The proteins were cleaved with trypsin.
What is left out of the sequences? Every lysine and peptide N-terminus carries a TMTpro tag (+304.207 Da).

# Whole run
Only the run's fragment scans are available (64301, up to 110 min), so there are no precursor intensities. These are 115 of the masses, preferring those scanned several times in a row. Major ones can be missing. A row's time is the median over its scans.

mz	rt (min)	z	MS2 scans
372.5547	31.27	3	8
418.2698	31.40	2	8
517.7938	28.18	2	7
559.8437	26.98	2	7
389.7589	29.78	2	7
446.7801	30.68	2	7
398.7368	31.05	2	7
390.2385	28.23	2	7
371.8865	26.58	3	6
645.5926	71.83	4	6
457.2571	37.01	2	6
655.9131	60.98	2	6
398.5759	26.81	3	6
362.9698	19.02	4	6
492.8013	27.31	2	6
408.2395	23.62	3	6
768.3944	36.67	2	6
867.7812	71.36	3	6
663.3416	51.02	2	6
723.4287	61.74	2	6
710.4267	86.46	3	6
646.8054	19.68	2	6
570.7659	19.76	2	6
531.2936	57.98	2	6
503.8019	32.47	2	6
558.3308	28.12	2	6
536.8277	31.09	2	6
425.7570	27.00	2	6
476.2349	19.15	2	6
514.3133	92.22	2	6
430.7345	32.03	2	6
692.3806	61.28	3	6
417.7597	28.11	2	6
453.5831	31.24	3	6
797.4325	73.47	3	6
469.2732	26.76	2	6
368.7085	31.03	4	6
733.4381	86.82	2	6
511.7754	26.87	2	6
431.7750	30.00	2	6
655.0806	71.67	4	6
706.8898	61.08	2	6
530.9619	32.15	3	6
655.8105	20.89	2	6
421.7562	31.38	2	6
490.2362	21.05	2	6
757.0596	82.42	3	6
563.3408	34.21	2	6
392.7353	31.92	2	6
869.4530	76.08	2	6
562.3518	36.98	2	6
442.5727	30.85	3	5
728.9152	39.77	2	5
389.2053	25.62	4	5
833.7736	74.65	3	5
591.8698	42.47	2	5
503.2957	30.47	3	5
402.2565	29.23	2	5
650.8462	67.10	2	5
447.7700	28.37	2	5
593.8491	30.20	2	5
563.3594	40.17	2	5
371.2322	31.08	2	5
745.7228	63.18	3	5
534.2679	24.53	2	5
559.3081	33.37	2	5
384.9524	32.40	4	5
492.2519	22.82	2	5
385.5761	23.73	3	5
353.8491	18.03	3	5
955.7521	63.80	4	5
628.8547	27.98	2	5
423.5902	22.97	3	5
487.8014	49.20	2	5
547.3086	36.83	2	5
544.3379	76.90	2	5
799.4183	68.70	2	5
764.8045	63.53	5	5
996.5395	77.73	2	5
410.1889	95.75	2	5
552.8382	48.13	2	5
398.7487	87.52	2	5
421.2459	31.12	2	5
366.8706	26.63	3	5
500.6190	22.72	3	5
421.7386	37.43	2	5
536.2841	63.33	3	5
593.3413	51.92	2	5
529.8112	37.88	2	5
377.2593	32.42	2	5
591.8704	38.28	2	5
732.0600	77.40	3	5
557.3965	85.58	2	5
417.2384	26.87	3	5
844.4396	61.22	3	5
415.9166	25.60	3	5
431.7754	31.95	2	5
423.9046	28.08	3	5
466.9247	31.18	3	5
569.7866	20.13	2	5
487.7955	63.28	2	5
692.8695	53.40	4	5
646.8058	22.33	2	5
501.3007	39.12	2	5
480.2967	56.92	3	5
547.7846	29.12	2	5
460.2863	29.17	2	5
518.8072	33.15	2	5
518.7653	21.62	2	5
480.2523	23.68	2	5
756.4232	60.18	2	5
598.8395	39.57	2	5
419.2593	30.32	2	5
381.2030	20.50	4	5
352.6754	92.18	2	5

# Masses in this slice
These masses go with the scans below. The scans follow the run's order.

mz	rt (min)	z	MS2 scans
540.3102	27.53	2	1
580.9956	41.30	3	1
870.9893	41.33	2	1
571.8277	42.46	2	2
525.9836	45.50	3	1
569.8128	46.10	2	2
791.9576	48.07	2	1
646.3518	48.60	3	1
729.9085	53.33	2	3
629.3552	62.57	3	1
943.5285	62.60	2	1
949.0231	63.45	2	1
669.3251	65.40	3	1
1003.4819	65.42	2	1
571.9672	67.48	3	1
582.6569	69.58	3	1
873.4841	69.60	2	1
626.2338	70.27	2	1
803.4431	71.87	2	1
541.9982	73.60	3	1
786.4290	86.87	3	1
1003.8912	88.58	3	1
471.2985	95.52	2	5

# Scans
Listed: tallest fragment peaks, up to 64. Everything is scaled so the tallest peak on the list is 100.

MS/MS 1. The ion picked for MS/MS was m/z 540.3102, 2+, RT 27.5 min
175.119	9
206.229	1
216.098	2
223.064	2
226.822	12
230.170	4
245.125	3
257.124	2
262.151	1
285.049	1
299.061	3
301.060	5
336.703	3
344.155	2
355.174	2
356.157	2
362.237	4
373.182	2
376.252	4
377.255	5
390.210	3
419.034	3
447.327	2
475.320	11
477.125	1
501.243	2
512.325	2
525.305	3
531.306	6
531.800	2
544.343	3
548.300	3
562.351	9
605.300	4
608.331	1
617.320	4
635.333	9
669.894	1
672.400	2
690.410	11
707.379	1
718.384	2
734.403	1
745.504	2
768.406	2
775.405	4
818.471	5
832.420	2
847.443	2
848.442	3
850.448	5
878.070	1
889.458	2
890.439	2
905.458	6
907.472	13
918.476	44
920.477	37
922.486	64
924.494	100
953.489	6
Assigned peaks: 175.12 y1; 245.13 y2-NH3; 262.15 y2; 362.24 b1; 373.18 y3-NH3; 390.21 y3; 447.33 a2; 475.32 b2; 501.24 y4-NH3; 531.31 p-H2O++; 531.80 p-NH3++; 544.34 b3-H2O; 562.35 b3; 605.30 y5; 672.40 b4-H2O; 690.41 b4; 718.38 y6; 818.47 b5
Interpretation: GLSQQSR (prob. 99%)

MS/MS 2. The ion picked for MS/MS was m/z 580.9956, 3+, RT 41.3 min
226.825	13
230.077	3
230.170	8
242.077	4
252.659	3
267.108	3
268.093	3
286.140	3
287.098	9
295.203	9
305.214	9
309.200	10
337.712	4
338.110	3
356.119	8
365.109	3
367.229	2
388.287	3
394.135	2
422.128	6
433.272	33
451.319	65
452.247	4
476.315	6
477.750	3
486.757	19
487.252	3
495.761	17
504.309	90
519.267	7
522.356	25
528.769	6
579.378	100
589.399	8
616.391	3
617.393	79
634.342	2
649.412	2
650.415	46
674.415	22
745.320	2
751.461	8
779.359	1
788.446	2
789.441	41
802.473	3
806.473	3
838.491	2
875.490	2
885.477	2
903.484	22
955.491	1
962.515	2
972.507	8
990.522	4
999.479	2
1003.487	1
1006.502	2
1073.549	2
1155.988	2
Assigned peaks: 230.08 int DN; 286.14 int IGD; 287.10 int GDN; 305.21 cleaved tag; 367.23 y5-H2O++; 433.27 b1; 451.32 y1; 476.32 a2; 504.31 b2; 522.36 y2; 579.38 y3; 589.40 a3; 617.39 b3; 650.42 y4; 674.42 b4; 751.46 y5; 789.44 b5; 838.49 y6; 875.49 a6; 885.48 b6-H2O; 903.48 b6; 962.52 a7; 972.51 b7-H2O; 990.52 b7; 1073.55 b8-H2O
Interpretation: QAIGDNSTAGAK (prob. 99%)

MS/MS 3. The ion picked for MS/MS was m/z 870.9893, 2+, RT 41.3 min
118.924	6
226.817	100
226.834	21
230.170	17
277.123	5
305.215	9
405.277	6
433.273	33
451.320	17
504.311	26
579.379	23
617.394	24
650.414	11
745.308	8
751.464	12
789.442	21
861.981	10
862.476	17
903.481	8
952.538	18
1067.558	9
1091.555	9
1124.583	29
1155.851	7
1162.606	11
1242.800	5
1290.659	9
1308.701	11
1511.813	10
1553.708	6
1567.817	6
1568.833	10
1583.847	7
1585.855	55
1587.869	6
Same neutral mass as scan 2, in a different charge state and at about the same time. The peaks in common include scan 2's b2, b3, b5, b6, y1, y3, y4 and y5.
Assigned peaks: 305.22 cleaved tag; 405.28 a1; 433.27 b1; 451.32 y1; 504.31 b2; 579.38 y3; 617.39 b3; 650.41 y4; 751.46 y5; 789.44 b5; 861.98 p-H2O++; 862.48 p-NH3++; 903.48 b6; 952.54 y7; 1067.56 y8; 1091.56 b8; 1124.58 y9; 1162.61 b9; 1290.66 b11; 1308.70 y11
Interpretation: QAIGDNSTAGAK (prob. 99%)

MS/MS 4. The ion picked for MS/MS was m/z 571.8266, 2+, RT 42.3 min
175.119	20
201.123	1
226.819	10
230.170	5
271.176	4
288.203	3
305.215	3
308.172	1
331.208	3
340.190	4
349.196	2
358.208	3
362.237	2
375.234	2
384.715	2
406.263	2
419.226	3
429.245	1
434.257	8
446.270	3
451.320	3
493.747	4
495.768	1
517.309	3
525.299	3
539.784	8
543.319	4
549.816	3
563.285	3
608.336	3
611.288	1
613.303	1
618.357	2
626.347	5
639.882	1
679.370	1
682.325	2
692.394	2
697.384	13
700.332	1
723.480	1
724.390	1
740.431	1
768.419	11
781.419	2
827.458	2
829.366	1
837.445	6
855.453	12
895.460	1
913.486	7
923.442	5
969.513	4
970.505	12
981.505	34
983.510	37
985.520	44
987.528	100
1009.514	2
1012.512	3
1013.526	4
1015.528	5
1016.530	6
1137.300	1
Assigned peaks: 175.12 y1; 271.18 y2-NH3; 288.20 y2; 305.22 cleaved tag; 358.21 y3-NH3; 362.24 b1; 375.23 y3; 429.25 y4-NH3; 446.27 y4; 517.31 y5; 525.30 b2; 608.34 b3-H2O; 618.36 y6; 626.35 b3; 679.37 b4-H2O; 697.38 b4; 740.43 a5; 768.42 b5; 781.42 y7; 827.46 a6; 837.45 b6-H2O; 855.45 b6
Interpretation: GYTAASIR (prob. 99%)

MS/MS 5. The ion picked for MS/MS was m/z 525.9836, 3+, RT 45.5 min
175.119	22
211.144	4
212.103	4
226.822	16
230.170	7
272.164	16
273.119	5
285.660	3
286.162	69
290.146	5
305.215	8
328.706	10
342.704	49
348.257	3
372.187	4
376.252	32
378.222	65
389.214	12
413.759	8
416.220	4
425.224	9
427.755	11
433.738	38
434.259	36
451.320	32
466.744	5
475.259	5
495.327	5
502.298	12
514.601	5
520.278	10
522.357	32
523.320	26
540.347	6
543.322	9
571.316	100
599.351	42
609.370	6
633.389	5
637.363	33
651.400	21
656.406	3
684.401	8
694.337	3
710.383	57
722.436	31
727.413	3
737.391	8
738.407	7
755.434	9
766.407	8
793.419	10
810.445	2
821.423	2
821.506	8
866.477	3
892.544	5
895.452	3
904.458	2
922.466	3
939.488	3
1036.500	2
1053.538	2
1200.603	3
Assigned peaks: 286.16 b2++; 305.22 cleaved tag; 342.70 b3++; 378.22 b4++; 427.76 b5++; 434.26 b1; 451.32 y1; 522.36 y2; 543.32 a2; 571.32 b2; 633.39 y3-H2O; 651.40 y3; 656.41 a3; 684.40 b3; 722.44 y4; 755.43 b4; 821.51 y5; 892.54 y6
Interpretation: EHIAVAEAK (prob. 99%)

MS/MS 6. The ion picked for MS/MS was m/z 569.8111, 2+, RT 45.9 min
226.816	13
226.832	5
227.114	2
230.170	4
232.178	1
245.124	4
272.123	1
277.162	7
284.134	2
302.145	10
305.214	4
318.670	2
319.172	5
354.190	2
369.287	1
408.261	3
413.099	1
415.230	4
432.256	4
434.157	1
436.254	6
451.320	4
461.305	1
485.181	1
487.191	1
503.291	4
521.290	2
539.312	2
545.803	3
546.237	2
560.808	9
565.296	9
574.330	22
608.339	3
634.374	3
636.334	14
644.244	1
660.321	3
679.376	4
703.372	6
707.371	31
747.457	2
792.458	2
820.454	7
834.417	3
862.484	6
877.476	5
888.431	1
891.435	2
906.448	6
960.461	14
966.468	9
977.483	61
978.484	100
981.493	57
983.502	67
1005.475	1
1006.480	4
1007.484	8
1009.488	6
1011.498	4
Assigned peaks: 245.12 y2-NH3; 272.12 int EAA; 302.15 y3-NH3; 305.21 cleaved tag; 319.17 y3; 408.26 a1; 415.23 y4-NH3; 432.26 y4; 436.25 b1; 503.29 y5; 560.81 p-H2O++; 565.30 b2; 574.33 y6; 608.34 a3; 636.33 b3; 679.38 a4; 703.37 y7; 707.37 b4; 792.46 a5; 820.45 b5; 877.48 b6
Interpretation: MEAALGSR (prob. 90%) or MEAAIGSR (prob. 5%)
Leucine and isoleucine cannot be told apart here.

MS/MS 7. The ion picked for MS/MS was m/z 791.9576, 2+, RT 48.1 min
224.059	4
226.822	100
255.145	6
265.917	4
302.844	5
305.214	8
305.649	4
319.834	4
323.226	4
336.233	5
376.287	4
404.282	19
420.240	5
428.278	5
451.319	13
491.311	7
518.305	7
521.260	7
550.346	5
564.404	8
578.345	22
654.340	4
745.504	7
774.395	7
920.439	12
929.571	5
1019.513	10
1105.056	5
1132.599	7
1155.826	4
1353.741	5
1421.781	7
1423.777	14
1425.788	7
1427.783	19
Assigned peaks: 305.21 cleaved tag; 451.32 y1; 564.40 y2; 654.34 b3; 920.44 b5; 929.57 y5; 1019.51 b6; 1132.60 b7
Interpretation: YGEHEVLK (prob. 90%)

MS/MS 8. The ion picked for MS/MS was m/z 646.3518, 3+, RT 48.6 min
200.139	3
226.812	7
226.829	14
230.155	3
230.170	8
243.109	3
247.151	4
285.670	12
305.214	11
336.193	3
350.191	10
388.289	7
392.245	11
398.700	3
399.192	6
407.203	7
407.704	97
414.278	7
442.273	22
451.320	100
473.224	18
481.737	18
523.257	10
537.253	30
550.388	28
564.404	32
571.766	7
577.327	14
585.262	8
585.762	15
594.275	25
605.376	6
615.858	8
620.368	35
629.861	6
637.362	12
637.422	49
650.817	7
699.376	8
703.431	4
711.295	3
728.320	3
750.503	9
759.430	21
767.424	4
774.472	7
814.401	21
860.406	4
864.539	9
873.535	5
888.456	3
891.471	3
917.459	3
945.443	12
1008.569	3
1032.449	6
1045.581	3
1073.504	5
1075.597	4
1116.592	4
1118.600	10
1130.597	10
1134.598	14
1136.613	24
Assigned peaks: 243.11 int QN; 285.67 b2++; 305.21 cleaved tag; 350.19 b3++; 398.70 b4-H2O++; 399.19 b4-NH3++; 407.70 b4++; 414.28 a1; 442.27 b1; 451.32 y1; 473.22 b5++; 537.25 b6++; 550.39 y2; 585.76 b7-NH3++; 594.28 b7++; 637.42 y3; 650.82 b8++; 699.38 b3; 750.50 y4; 814.40 b4; 864.54 y5; 945.44 b5; 1073.50 b6
Interpretation: HQEDMQNLSVK (prob. 99%)

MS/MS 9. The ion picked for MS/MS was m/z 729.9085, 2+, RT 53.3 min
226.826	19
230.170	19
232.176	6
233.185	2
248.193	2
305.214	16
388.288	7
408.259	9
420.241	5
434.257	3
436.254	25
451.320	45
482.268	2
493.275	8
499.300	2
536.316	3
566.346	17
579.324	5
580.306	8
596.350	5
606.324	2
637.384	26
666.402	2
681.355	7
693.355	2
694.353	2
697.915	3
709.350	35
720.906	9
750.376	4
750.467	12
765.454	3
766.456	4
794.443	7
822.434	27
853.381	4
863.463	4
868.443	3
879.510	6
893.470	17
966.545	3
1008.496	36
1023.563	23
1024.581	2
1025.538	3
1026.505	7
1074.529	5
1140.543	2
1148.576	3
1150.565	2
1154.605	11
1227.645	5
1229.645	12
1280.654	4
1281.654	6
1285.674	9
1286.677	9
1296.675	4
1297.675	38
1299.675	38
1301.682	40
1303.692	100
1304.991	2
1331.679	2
Assigned peaks: 305.21 cleaved tag; 408.26 a1; 436.25 b1; 451.32 y1; 493.28 b2; 566.35 y2; 580.31 b3; 637.38 y3; 681.36 a4; 709.35 b4; 720.91 p-H2O++; 750.47 y4; 794.44 a5; 822.43 b5; 879.51 y5; 893.47 b6; 966.55 y6; 1008.50 b7; 1023.56 y7
Interpretation: MGSEIADK (prob. 99%)

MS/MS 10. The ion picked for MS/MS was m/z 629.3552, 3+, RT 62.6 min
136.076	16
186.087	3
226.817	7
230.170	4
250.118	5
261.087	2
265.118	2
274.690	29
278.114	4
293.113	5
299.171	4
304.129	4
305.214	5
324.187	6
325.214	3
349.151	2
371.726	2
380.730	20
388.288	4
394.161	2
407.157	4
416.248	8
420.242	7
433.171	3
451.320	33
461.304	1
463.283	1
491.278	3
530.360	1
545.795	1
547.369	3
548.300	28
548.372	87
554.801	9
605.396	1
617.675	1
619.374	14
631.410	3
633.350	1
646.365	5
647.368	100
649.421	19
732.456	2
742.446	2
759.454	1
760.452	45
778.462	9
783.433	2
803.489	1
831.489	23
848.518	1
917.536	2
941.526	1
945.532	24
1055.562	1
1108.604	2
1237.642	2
Assigned peaks: 136.08 imm Y; 186.09 int AN; 250.12 int NY-CO; 265.12 int YE-CO; 274.69 y2++; 278.11 int NY; 293.11 int YE; 299.17 int LAN; 305.21 cleaved tag; 325.21 y3++; 349.15 int ANY; 380.73 y4-H2O++; 394.16 int YET; 407.16 int NYE; 420.24 b1; 451.32 y1; 463.28 a2; 491.28 b2; 530.36 y2-H2O; 548.30 b3; 548.37 y2; 554.80 y7-H2O++; 619.37 a4; 631.41 y3-H2O; 647.37 b4; 649.42 y3; 732.46 a5; 742.45 b5-H2O; 760.45 b5; 778.46 y4; 803.49 a6; 831.49 b6; 917.54 a7; 941.53 y5; 945.53 b7; 1055.56 y6; 1108.60 b8; 1237.64 b9
Interpretation: DAGVLANYETPK (prob. 99%)

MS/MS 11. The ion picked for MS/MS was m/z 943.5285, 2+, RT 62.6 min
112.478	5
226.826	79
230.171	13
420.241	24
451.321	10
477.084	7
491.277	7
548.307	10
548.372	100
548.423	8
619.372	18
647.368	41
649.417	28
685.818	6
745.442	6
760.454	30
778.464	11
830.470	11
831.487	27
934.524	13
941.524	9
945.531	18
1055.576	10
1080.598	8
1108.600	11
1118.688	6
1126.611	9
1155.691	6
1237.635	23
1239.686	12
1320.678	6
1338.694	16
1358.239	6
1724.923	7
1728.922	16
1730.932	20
Same neutral mass as scan 10, in a different charge state and at about the same time. The peaks in common include scan 10's b8, b9, y1, y2, y3, y4, y5 and y6.
Assigned peaks: 420.24 b1; 451.32 y1; 491.28 b2; 548.31 b3; 548.37 y2; 619.37 a4; 647.37 b4; 649.42 y3; 760.45 b5; 778.46 y4; 831.49 b6; 934.52 p-H2O++; 941.52 y5; 945.53 b7; 1055.58 y6; 1080.60 a8; 1108.60 b8; 1126.61 y7; 1237.64 b9; 1239.69 y8; 1320.68 b10-H2O; 1338.69 b10
Interpretation: DAGVLANYETPK (prob. 99%)

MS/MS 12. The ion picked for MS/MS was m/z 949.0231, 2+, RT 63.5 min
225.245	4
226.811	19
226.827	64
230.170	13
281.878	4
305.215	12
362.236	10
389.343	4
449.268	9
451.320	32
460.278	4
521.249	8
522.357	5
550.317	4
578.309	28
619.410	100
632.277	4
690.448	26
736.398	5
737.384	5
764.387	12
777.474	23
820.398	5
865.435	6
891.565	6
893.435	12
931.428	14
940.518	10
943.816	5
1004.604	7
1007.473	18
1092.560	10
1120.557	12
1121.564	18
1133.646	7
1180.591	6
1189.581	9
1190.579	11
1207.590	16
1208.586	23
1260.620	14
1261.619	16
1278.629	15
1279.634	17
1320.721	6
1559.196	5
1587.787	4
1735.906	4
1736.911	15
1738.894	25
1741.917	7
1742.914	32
Assigned peaks: 305.22 cleaved tag; 362.24 b1; 449.27 b2; 451.32 y1; 522.36 y2; 550.32 a3; 578.31 b3; 619.41 y3; 690.45 y4; 736.40 a4; 764.39 b4; 777.47 y5; 865.44 a5; 893.44 b5; 1004.60 y7; 1007.47 b6; 1092.56 a7; 1120.56 b7; 1133.65 y8; 1189.58 b8-H2O; 1190.58 b8-H2O iso1; 1207.59 b8; 1208.59 b8 iso1; 1260.62 b9-H2O; 1261.62 b9-H2O iso1; 1278.63 b9; 1279.63 b9 iso1
Interpretation: GSEWENLSAPAK (prob. 99%)

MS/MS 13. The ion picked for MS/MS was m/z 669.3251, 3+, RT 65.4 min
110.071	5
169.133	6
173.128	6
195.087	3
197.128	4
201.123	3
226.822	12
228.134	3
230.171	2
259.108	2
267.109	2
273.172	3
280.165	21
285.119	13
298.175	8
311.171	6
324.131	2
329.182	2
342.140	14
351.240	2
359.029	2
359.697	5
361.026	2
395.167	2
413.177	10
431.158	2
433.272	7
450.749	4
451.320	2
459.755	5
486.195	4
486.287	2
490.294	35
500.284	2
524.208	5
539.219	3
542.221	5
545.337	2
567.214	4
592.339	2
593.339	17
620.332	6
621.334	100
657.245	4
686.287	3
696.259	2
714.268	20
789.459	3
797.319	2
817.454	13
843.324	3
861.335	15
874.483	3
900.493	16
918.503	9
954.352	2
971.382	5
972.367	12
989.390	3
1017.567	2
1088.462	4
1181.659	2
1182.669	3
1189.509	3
Assigned peaks: 110.07 imm H; 169.13 int PV-CO; 173.13 int VT-CO; 195.09 int GH; 197.13 int PV; 201.12 int VT; 228.13 int VQ; 267.11 y2-H2O; 280.17 int PVT-H2O; 285.12 y2; 298.18 int PVT; 311.17 int TVQ-H2O; 324.13 y3-H2O; 329.18 int TVQ; 342.14 y3; 395.17 y4-H2O; 413.18 y4; 433.27 b1; 486.20 y9-H2O++; 490.29 b2; 524.21 y5-H2O; 542.22 y5; 593.34 a3; 621.33 b3; 657.25 y6; 696.26 y7-H2O; 714.27 y7; 789.46 a5; 817.45 b5; 843.32 y8-H2O; 861.34 y8; 900.49 b6-H2O; 918.50 b6; 971.38 y9-H2O; 972.37 y9-NH3; 989.39 y9; 1017.57 b7; 1088.46 y10; 1189.51 y11
Interpretation: QGMPVTVQFGDEAGHE (prob. 99%)

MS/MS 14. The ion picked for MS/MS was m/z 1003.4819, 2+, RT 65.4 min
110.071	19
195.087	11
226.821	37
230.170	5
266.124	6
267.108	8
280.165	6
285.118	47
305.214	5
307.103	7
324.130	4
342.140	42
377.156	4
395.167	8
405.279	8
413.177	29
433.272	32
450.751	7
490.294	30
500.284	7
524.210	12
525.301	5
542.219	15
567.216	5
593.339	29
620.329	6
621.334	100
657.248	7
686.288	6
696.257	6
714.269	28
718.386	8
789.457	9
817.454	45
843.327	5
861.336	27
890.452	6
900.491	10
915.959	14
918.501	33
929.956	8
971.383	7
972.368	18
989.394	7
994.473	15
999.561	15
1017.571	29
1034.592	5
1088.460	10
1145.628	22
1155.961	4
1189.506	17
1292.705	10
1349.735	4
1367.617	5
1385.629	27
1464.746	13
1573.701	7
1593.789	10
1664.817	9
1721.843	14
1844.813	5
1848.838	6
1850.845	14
The same neutral mass as scan 13, in a different charge state and at about the same time. Shared peaks include scan 13's y4, y5, y6, y7, y8, y9, y10 and y11.
Assigned peaks: 110.07 imm H; 195.09 int GH; 266.12 int AGH; 267.11 y2-H2O; 285.12 y2; 305.21 cleaved tag; 324.13 y3-H2O; 342.14 y3; 395.17 y4-H2O; 405.28 a1; 413.18 y4; 433.27 b1; 490.29 b2; 524.21 y5-H2O; 525.30 int PVTVQ; 542.22 y5; 593.34 a3; 621.33 b3; 657.25 y6; 696.26 y7-H2O; 714.27 y7; 718.39 b4; 789.46 a5; 817.45 b5; 843.33 y8-H2O; 861.34 y8; 900.49 b6-H2O; 918.50 b6; 929.96 b15++; 971.38 y9-H2O; 972.37 y9-NH3; 989.39 y9; 994.47 p-H2O++; 999.56 b7-H2O; 1017.57 b7; 1088.46 y10; 1145.63 b8; 1189.51 y11; 1292.71 b9; 1367.62 y13-H2O; 1385.63 y13; 1464.75 b11; 1573.70 y15; 1593.79 b12; 1664.82 b13; 1721.84 b14
Interpretation: QGMPVTVQFGDEAGHE (prob. 99%)

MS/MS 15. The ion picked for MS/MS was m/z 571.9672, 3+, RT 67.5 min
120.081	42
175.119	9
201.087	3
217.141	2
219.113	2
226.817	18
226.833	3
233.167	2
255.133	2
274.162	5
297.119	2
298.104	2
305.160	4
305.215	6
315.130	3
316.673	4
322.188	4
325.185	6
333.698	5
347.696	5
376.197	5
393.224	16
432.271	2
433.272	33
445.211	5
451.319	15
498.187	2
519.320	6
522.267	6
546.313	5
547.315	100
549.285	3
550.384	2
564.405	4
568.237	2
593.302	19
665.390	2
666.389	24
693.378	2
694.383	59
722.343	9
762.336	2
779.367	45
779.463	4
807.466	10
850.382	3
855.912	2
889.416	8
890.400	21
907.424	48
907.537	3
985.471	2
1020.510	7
Assigned peaks: 120.08 imm F; 175.12 y1; 201.09 int EA; 219.11 int AF; 297.12 int QGE-H2O; 305.16 y2-NH3; 305.22 cleaved tag; 315.13 int QGE; 322.19 y2; 376.20 y3-NH3; 393.22 y3; 433.27 b1; 445.21 y8-H2O++; 519.32 a2; 522.27 y4; 547.32 b2; 593.30 y5; 666.39 a3; 694.38 b3; 722.34 y6; 762.34 y7-NH3; 779.37 y7; 807.47 b4; 889.42 y8-H2O; 890.40 y8-NH3; 907.42 y8; 1020.51 y9
Interpretation: QNFIQGEAEAFR (prob. 99%)

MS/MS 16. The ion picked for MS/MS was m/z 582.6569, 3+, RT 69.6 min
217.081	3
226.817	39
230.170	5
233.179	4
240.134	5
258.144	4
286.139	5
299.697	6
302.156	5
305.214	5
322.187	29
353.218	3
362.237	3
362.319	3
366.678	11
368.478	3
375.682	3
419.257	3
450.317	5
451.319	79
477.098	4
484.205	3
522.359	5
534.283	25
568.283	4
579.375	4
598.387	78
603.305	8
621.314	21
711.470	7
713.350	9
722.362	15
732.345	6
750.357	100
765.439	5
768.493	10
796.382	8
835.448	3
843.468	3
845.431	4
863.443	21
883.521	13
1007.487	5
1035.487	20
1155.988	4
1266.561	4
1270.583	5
Assigned peaks: 217.08 int SE; 286.14 int LN[Deamidated]G; 299.70 y2++; 305.21 cleaved tag; 362.24 b1; 419.26 b2; 451.32 y1; 534.28 b3; 598.39 y2; 603.31 b4-H2O; 621.31 b4; 711.47 y3; 722.36 a5; 732.35 b5-H2O; 750.36 b5; 768.49 y4; 835.45 a6; 845.43 b6-H2O; 863.44 b6; 883.52 y5; 1007.49 a8; 1035.49 b8
Interpretation: GGDSELN[Deamidated]GLFK (prob. 90%)

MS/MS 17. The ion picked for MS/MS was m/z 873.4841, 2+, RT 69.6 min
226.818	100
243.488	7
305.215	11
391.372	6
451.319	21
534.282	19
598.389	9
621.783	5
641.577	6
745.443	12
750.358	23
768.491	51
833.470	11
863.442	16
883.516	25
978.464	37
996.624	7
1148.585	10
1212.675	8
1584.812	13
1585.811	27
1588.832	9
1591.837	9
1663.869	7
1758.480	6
The same neutral mass as scan 16, at another charge and at about the same time. Recurring here: scan 16's b3, b5, b6, y1, y2, y4 and y5.
Assigned peaks: 305.22 cleaved tag; 451.32 y1; 534.28 b3; 598.39 y2; 750.36 b5; 768.49 y4; 863.44 b6; 883.52 y5; 978.46 b7; 996.62 y6; 1148.59 b9; 1212.68 y8
Interpretation: GGDSELN[Deamidated]GLFK (prob. 99%)

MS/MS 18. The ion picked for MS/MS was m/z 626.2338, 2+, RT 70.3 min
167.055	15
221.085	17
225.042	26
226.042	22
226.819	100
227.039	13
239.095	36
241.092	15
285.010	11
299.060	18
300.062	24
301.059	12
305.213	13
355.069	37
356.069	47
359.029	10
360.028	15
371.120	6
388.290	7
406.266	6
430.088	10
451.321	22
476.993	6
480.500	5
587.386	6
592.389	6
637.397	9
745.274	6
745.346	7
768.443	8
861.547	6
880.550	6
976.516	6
Assigned peaks: no ion series assigned
Interpretation: no peptide assigned

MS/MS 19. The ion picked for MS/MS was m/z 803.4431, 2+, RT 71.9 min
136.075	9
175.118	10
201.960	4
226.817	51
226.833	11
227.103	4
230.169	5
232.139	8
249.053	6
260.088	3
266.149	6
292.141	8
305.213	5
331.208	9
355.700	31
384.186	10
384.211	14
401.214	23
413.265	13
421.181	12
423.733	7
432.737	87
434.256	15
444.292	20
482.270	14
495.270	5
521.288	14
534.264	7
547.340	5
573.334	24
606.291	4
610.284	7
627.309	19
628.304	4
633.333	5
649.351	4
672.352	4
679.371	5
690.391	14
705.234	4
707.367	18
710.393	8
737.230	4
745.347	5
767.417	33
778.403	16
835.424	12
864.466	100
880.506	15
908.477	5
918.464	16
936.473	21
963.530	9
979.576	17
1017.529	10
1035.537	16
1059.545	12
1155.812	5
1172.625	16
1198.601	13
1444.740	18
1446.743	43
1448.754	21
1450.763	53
Assigned peaks: 136.08 imm Y; 175.12 y1; 305.21 cleaved tag; 384.19 y3-NH3; 401.21 y3; 434.26 b1; 547.34 b2; 610.28 y5-NH3; 627.31 y5; 767.42 b4; 880.51 b5; 979.58 b6; 1059.55 y9; 1172.63 y10
Interpretation: ELGYLVPQ[Deamidated]PER (prob. 95%)

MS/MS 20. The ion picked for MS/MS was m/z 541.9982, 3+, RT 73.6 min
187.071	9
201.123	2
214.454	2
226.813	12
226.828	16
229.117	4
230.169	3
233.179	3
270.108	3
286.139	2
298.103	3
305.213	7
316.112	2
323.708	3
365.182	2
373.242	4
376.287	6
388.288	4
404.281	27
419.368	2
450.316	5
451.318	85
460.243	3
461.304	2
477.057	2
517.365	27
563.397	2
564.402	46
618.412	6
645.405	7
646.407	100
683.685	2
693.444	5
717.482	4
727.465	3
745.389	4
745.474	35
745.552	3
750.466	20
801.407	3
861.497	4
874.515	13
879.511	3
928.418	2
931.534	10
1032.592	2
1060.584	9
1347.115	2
Assigned peaks: 187.07 int EG; 201.12 int EV-CO; 229.12 int EV; 286.14 int VEG; 298.10 int EGE-H2O; 305.21 cleaved tag; 316.11 int EGE; 376.29 a1; 404.28 b1; 451.32 y1; 517.37 b2; 564.40 y2; 618.41 a3; 646.41 b3; 693.44 y3; 717.48 a4; 727.47 b4-H2O; 745.47 b4; 750.47 y4; 861.50 y5-H2O; 874.52 b5; 879.51 y5; 931.53 b6; 1032.59 a7; 1060.58 b7
Interpretation: VLEVEGELK (prob. 98%)

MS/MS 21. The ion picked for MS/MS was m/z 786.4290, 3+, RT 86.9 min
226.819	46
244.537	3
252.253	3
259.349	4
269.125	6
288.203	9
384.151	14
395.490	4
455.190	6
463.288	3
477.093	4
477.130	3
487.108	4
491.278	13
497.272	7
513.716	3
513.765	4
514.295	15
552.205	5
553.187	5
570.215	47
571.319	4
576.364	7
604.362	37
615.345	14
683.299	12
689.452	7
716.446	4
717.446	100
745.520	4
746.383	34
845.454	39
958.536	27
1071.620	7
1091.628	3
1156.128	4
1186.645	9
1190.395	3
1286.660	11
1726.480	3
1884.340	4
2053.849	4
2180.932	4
Assigned peaks: 269.13 int PGN; 288.20 y2; 384.15 int PGND; 455.19 int PGNDA; 491.28 b2; 497.27 y4-NH3; 514.30 y4; 570.22 int PGNDAD; 576.36 a3; 604.36 b3; 615.35 y5; 689.45 a4; 717.45 b4; 746.38 y6; 845.45 y7; 958.54 y8; 1071.62 y9; 1186.65 y10; 1286.66 b10
Interpretation: GEILPGNDADLLVMTPELR (prob. 99%)

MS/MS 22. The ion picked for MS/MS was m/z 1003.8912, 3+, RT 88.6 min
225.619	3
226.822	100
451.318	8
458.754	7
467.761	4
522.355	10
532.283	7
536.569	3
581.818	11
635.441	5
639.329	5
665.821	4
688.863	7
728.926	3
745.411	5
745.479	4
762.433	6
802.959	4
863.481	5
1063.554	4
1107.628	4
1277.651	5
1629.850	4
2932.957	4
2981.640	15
Assigned peaks: 451.32 y1; 522.36 y2; 635.44 y3; 762.43 b5; 863.48 b6; 1063.55 b8; 1107.63 y7; 1277.65 b10; 1629.85 b14-H2O
Interpretation: AVSEATAEVDVISAAALSEQQLAK (prob. 90%)

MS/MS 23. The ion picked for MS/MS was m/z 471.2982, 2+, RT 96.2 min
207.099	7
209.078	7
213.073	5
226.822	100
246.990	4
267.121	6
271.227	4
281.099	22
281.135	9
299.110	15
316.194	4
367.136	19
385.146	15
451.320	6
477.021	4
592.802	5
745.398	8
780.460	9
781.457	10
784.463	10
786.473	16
Assigned peaks: no ion series assigned
Interpretation: no confident match

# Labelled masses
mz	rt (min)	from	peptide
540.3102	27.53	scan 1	GLSQQSR
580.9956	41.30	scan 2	QAIGDNSTAGAK
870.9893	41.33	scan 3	QAIGDNSTAGAK
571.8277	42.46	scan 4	GYTAASIR
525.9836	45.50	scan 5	EHIAVAEAK
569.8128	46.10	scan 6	MEAALGSR
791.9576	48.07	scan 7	YGEHEVLK
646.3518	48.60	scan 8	HQEDMQNLSVK
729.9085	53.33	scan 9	MGSEIADK
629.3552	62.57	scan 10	DAGVLANYETPK
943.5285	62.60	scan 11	DAGVLANYETPK
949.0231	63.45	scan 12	GSEWENLSAPAK
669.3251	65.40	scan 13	QGMPVTVQFGDEAGHE
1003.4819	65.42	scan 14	QGMPVTVQFGDEAGHE
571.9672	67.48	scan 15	QNFIQGEAEAFR
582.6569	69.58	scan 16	GGDSELN[Deamidated]GLFK
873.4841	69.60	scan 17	GGDSELN[Deamidated]GLFK
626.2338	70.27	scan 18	unknown
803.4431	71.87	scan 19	ELGYLVPQ[Deamidated]PER
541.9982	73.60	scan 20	VLEVEGELK
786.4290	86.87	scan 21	GEILPGNDADLLVMTPELR
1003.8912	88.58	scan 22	AVSEATAEVDVISAAALSEQQLAK
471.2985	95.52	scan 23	unknown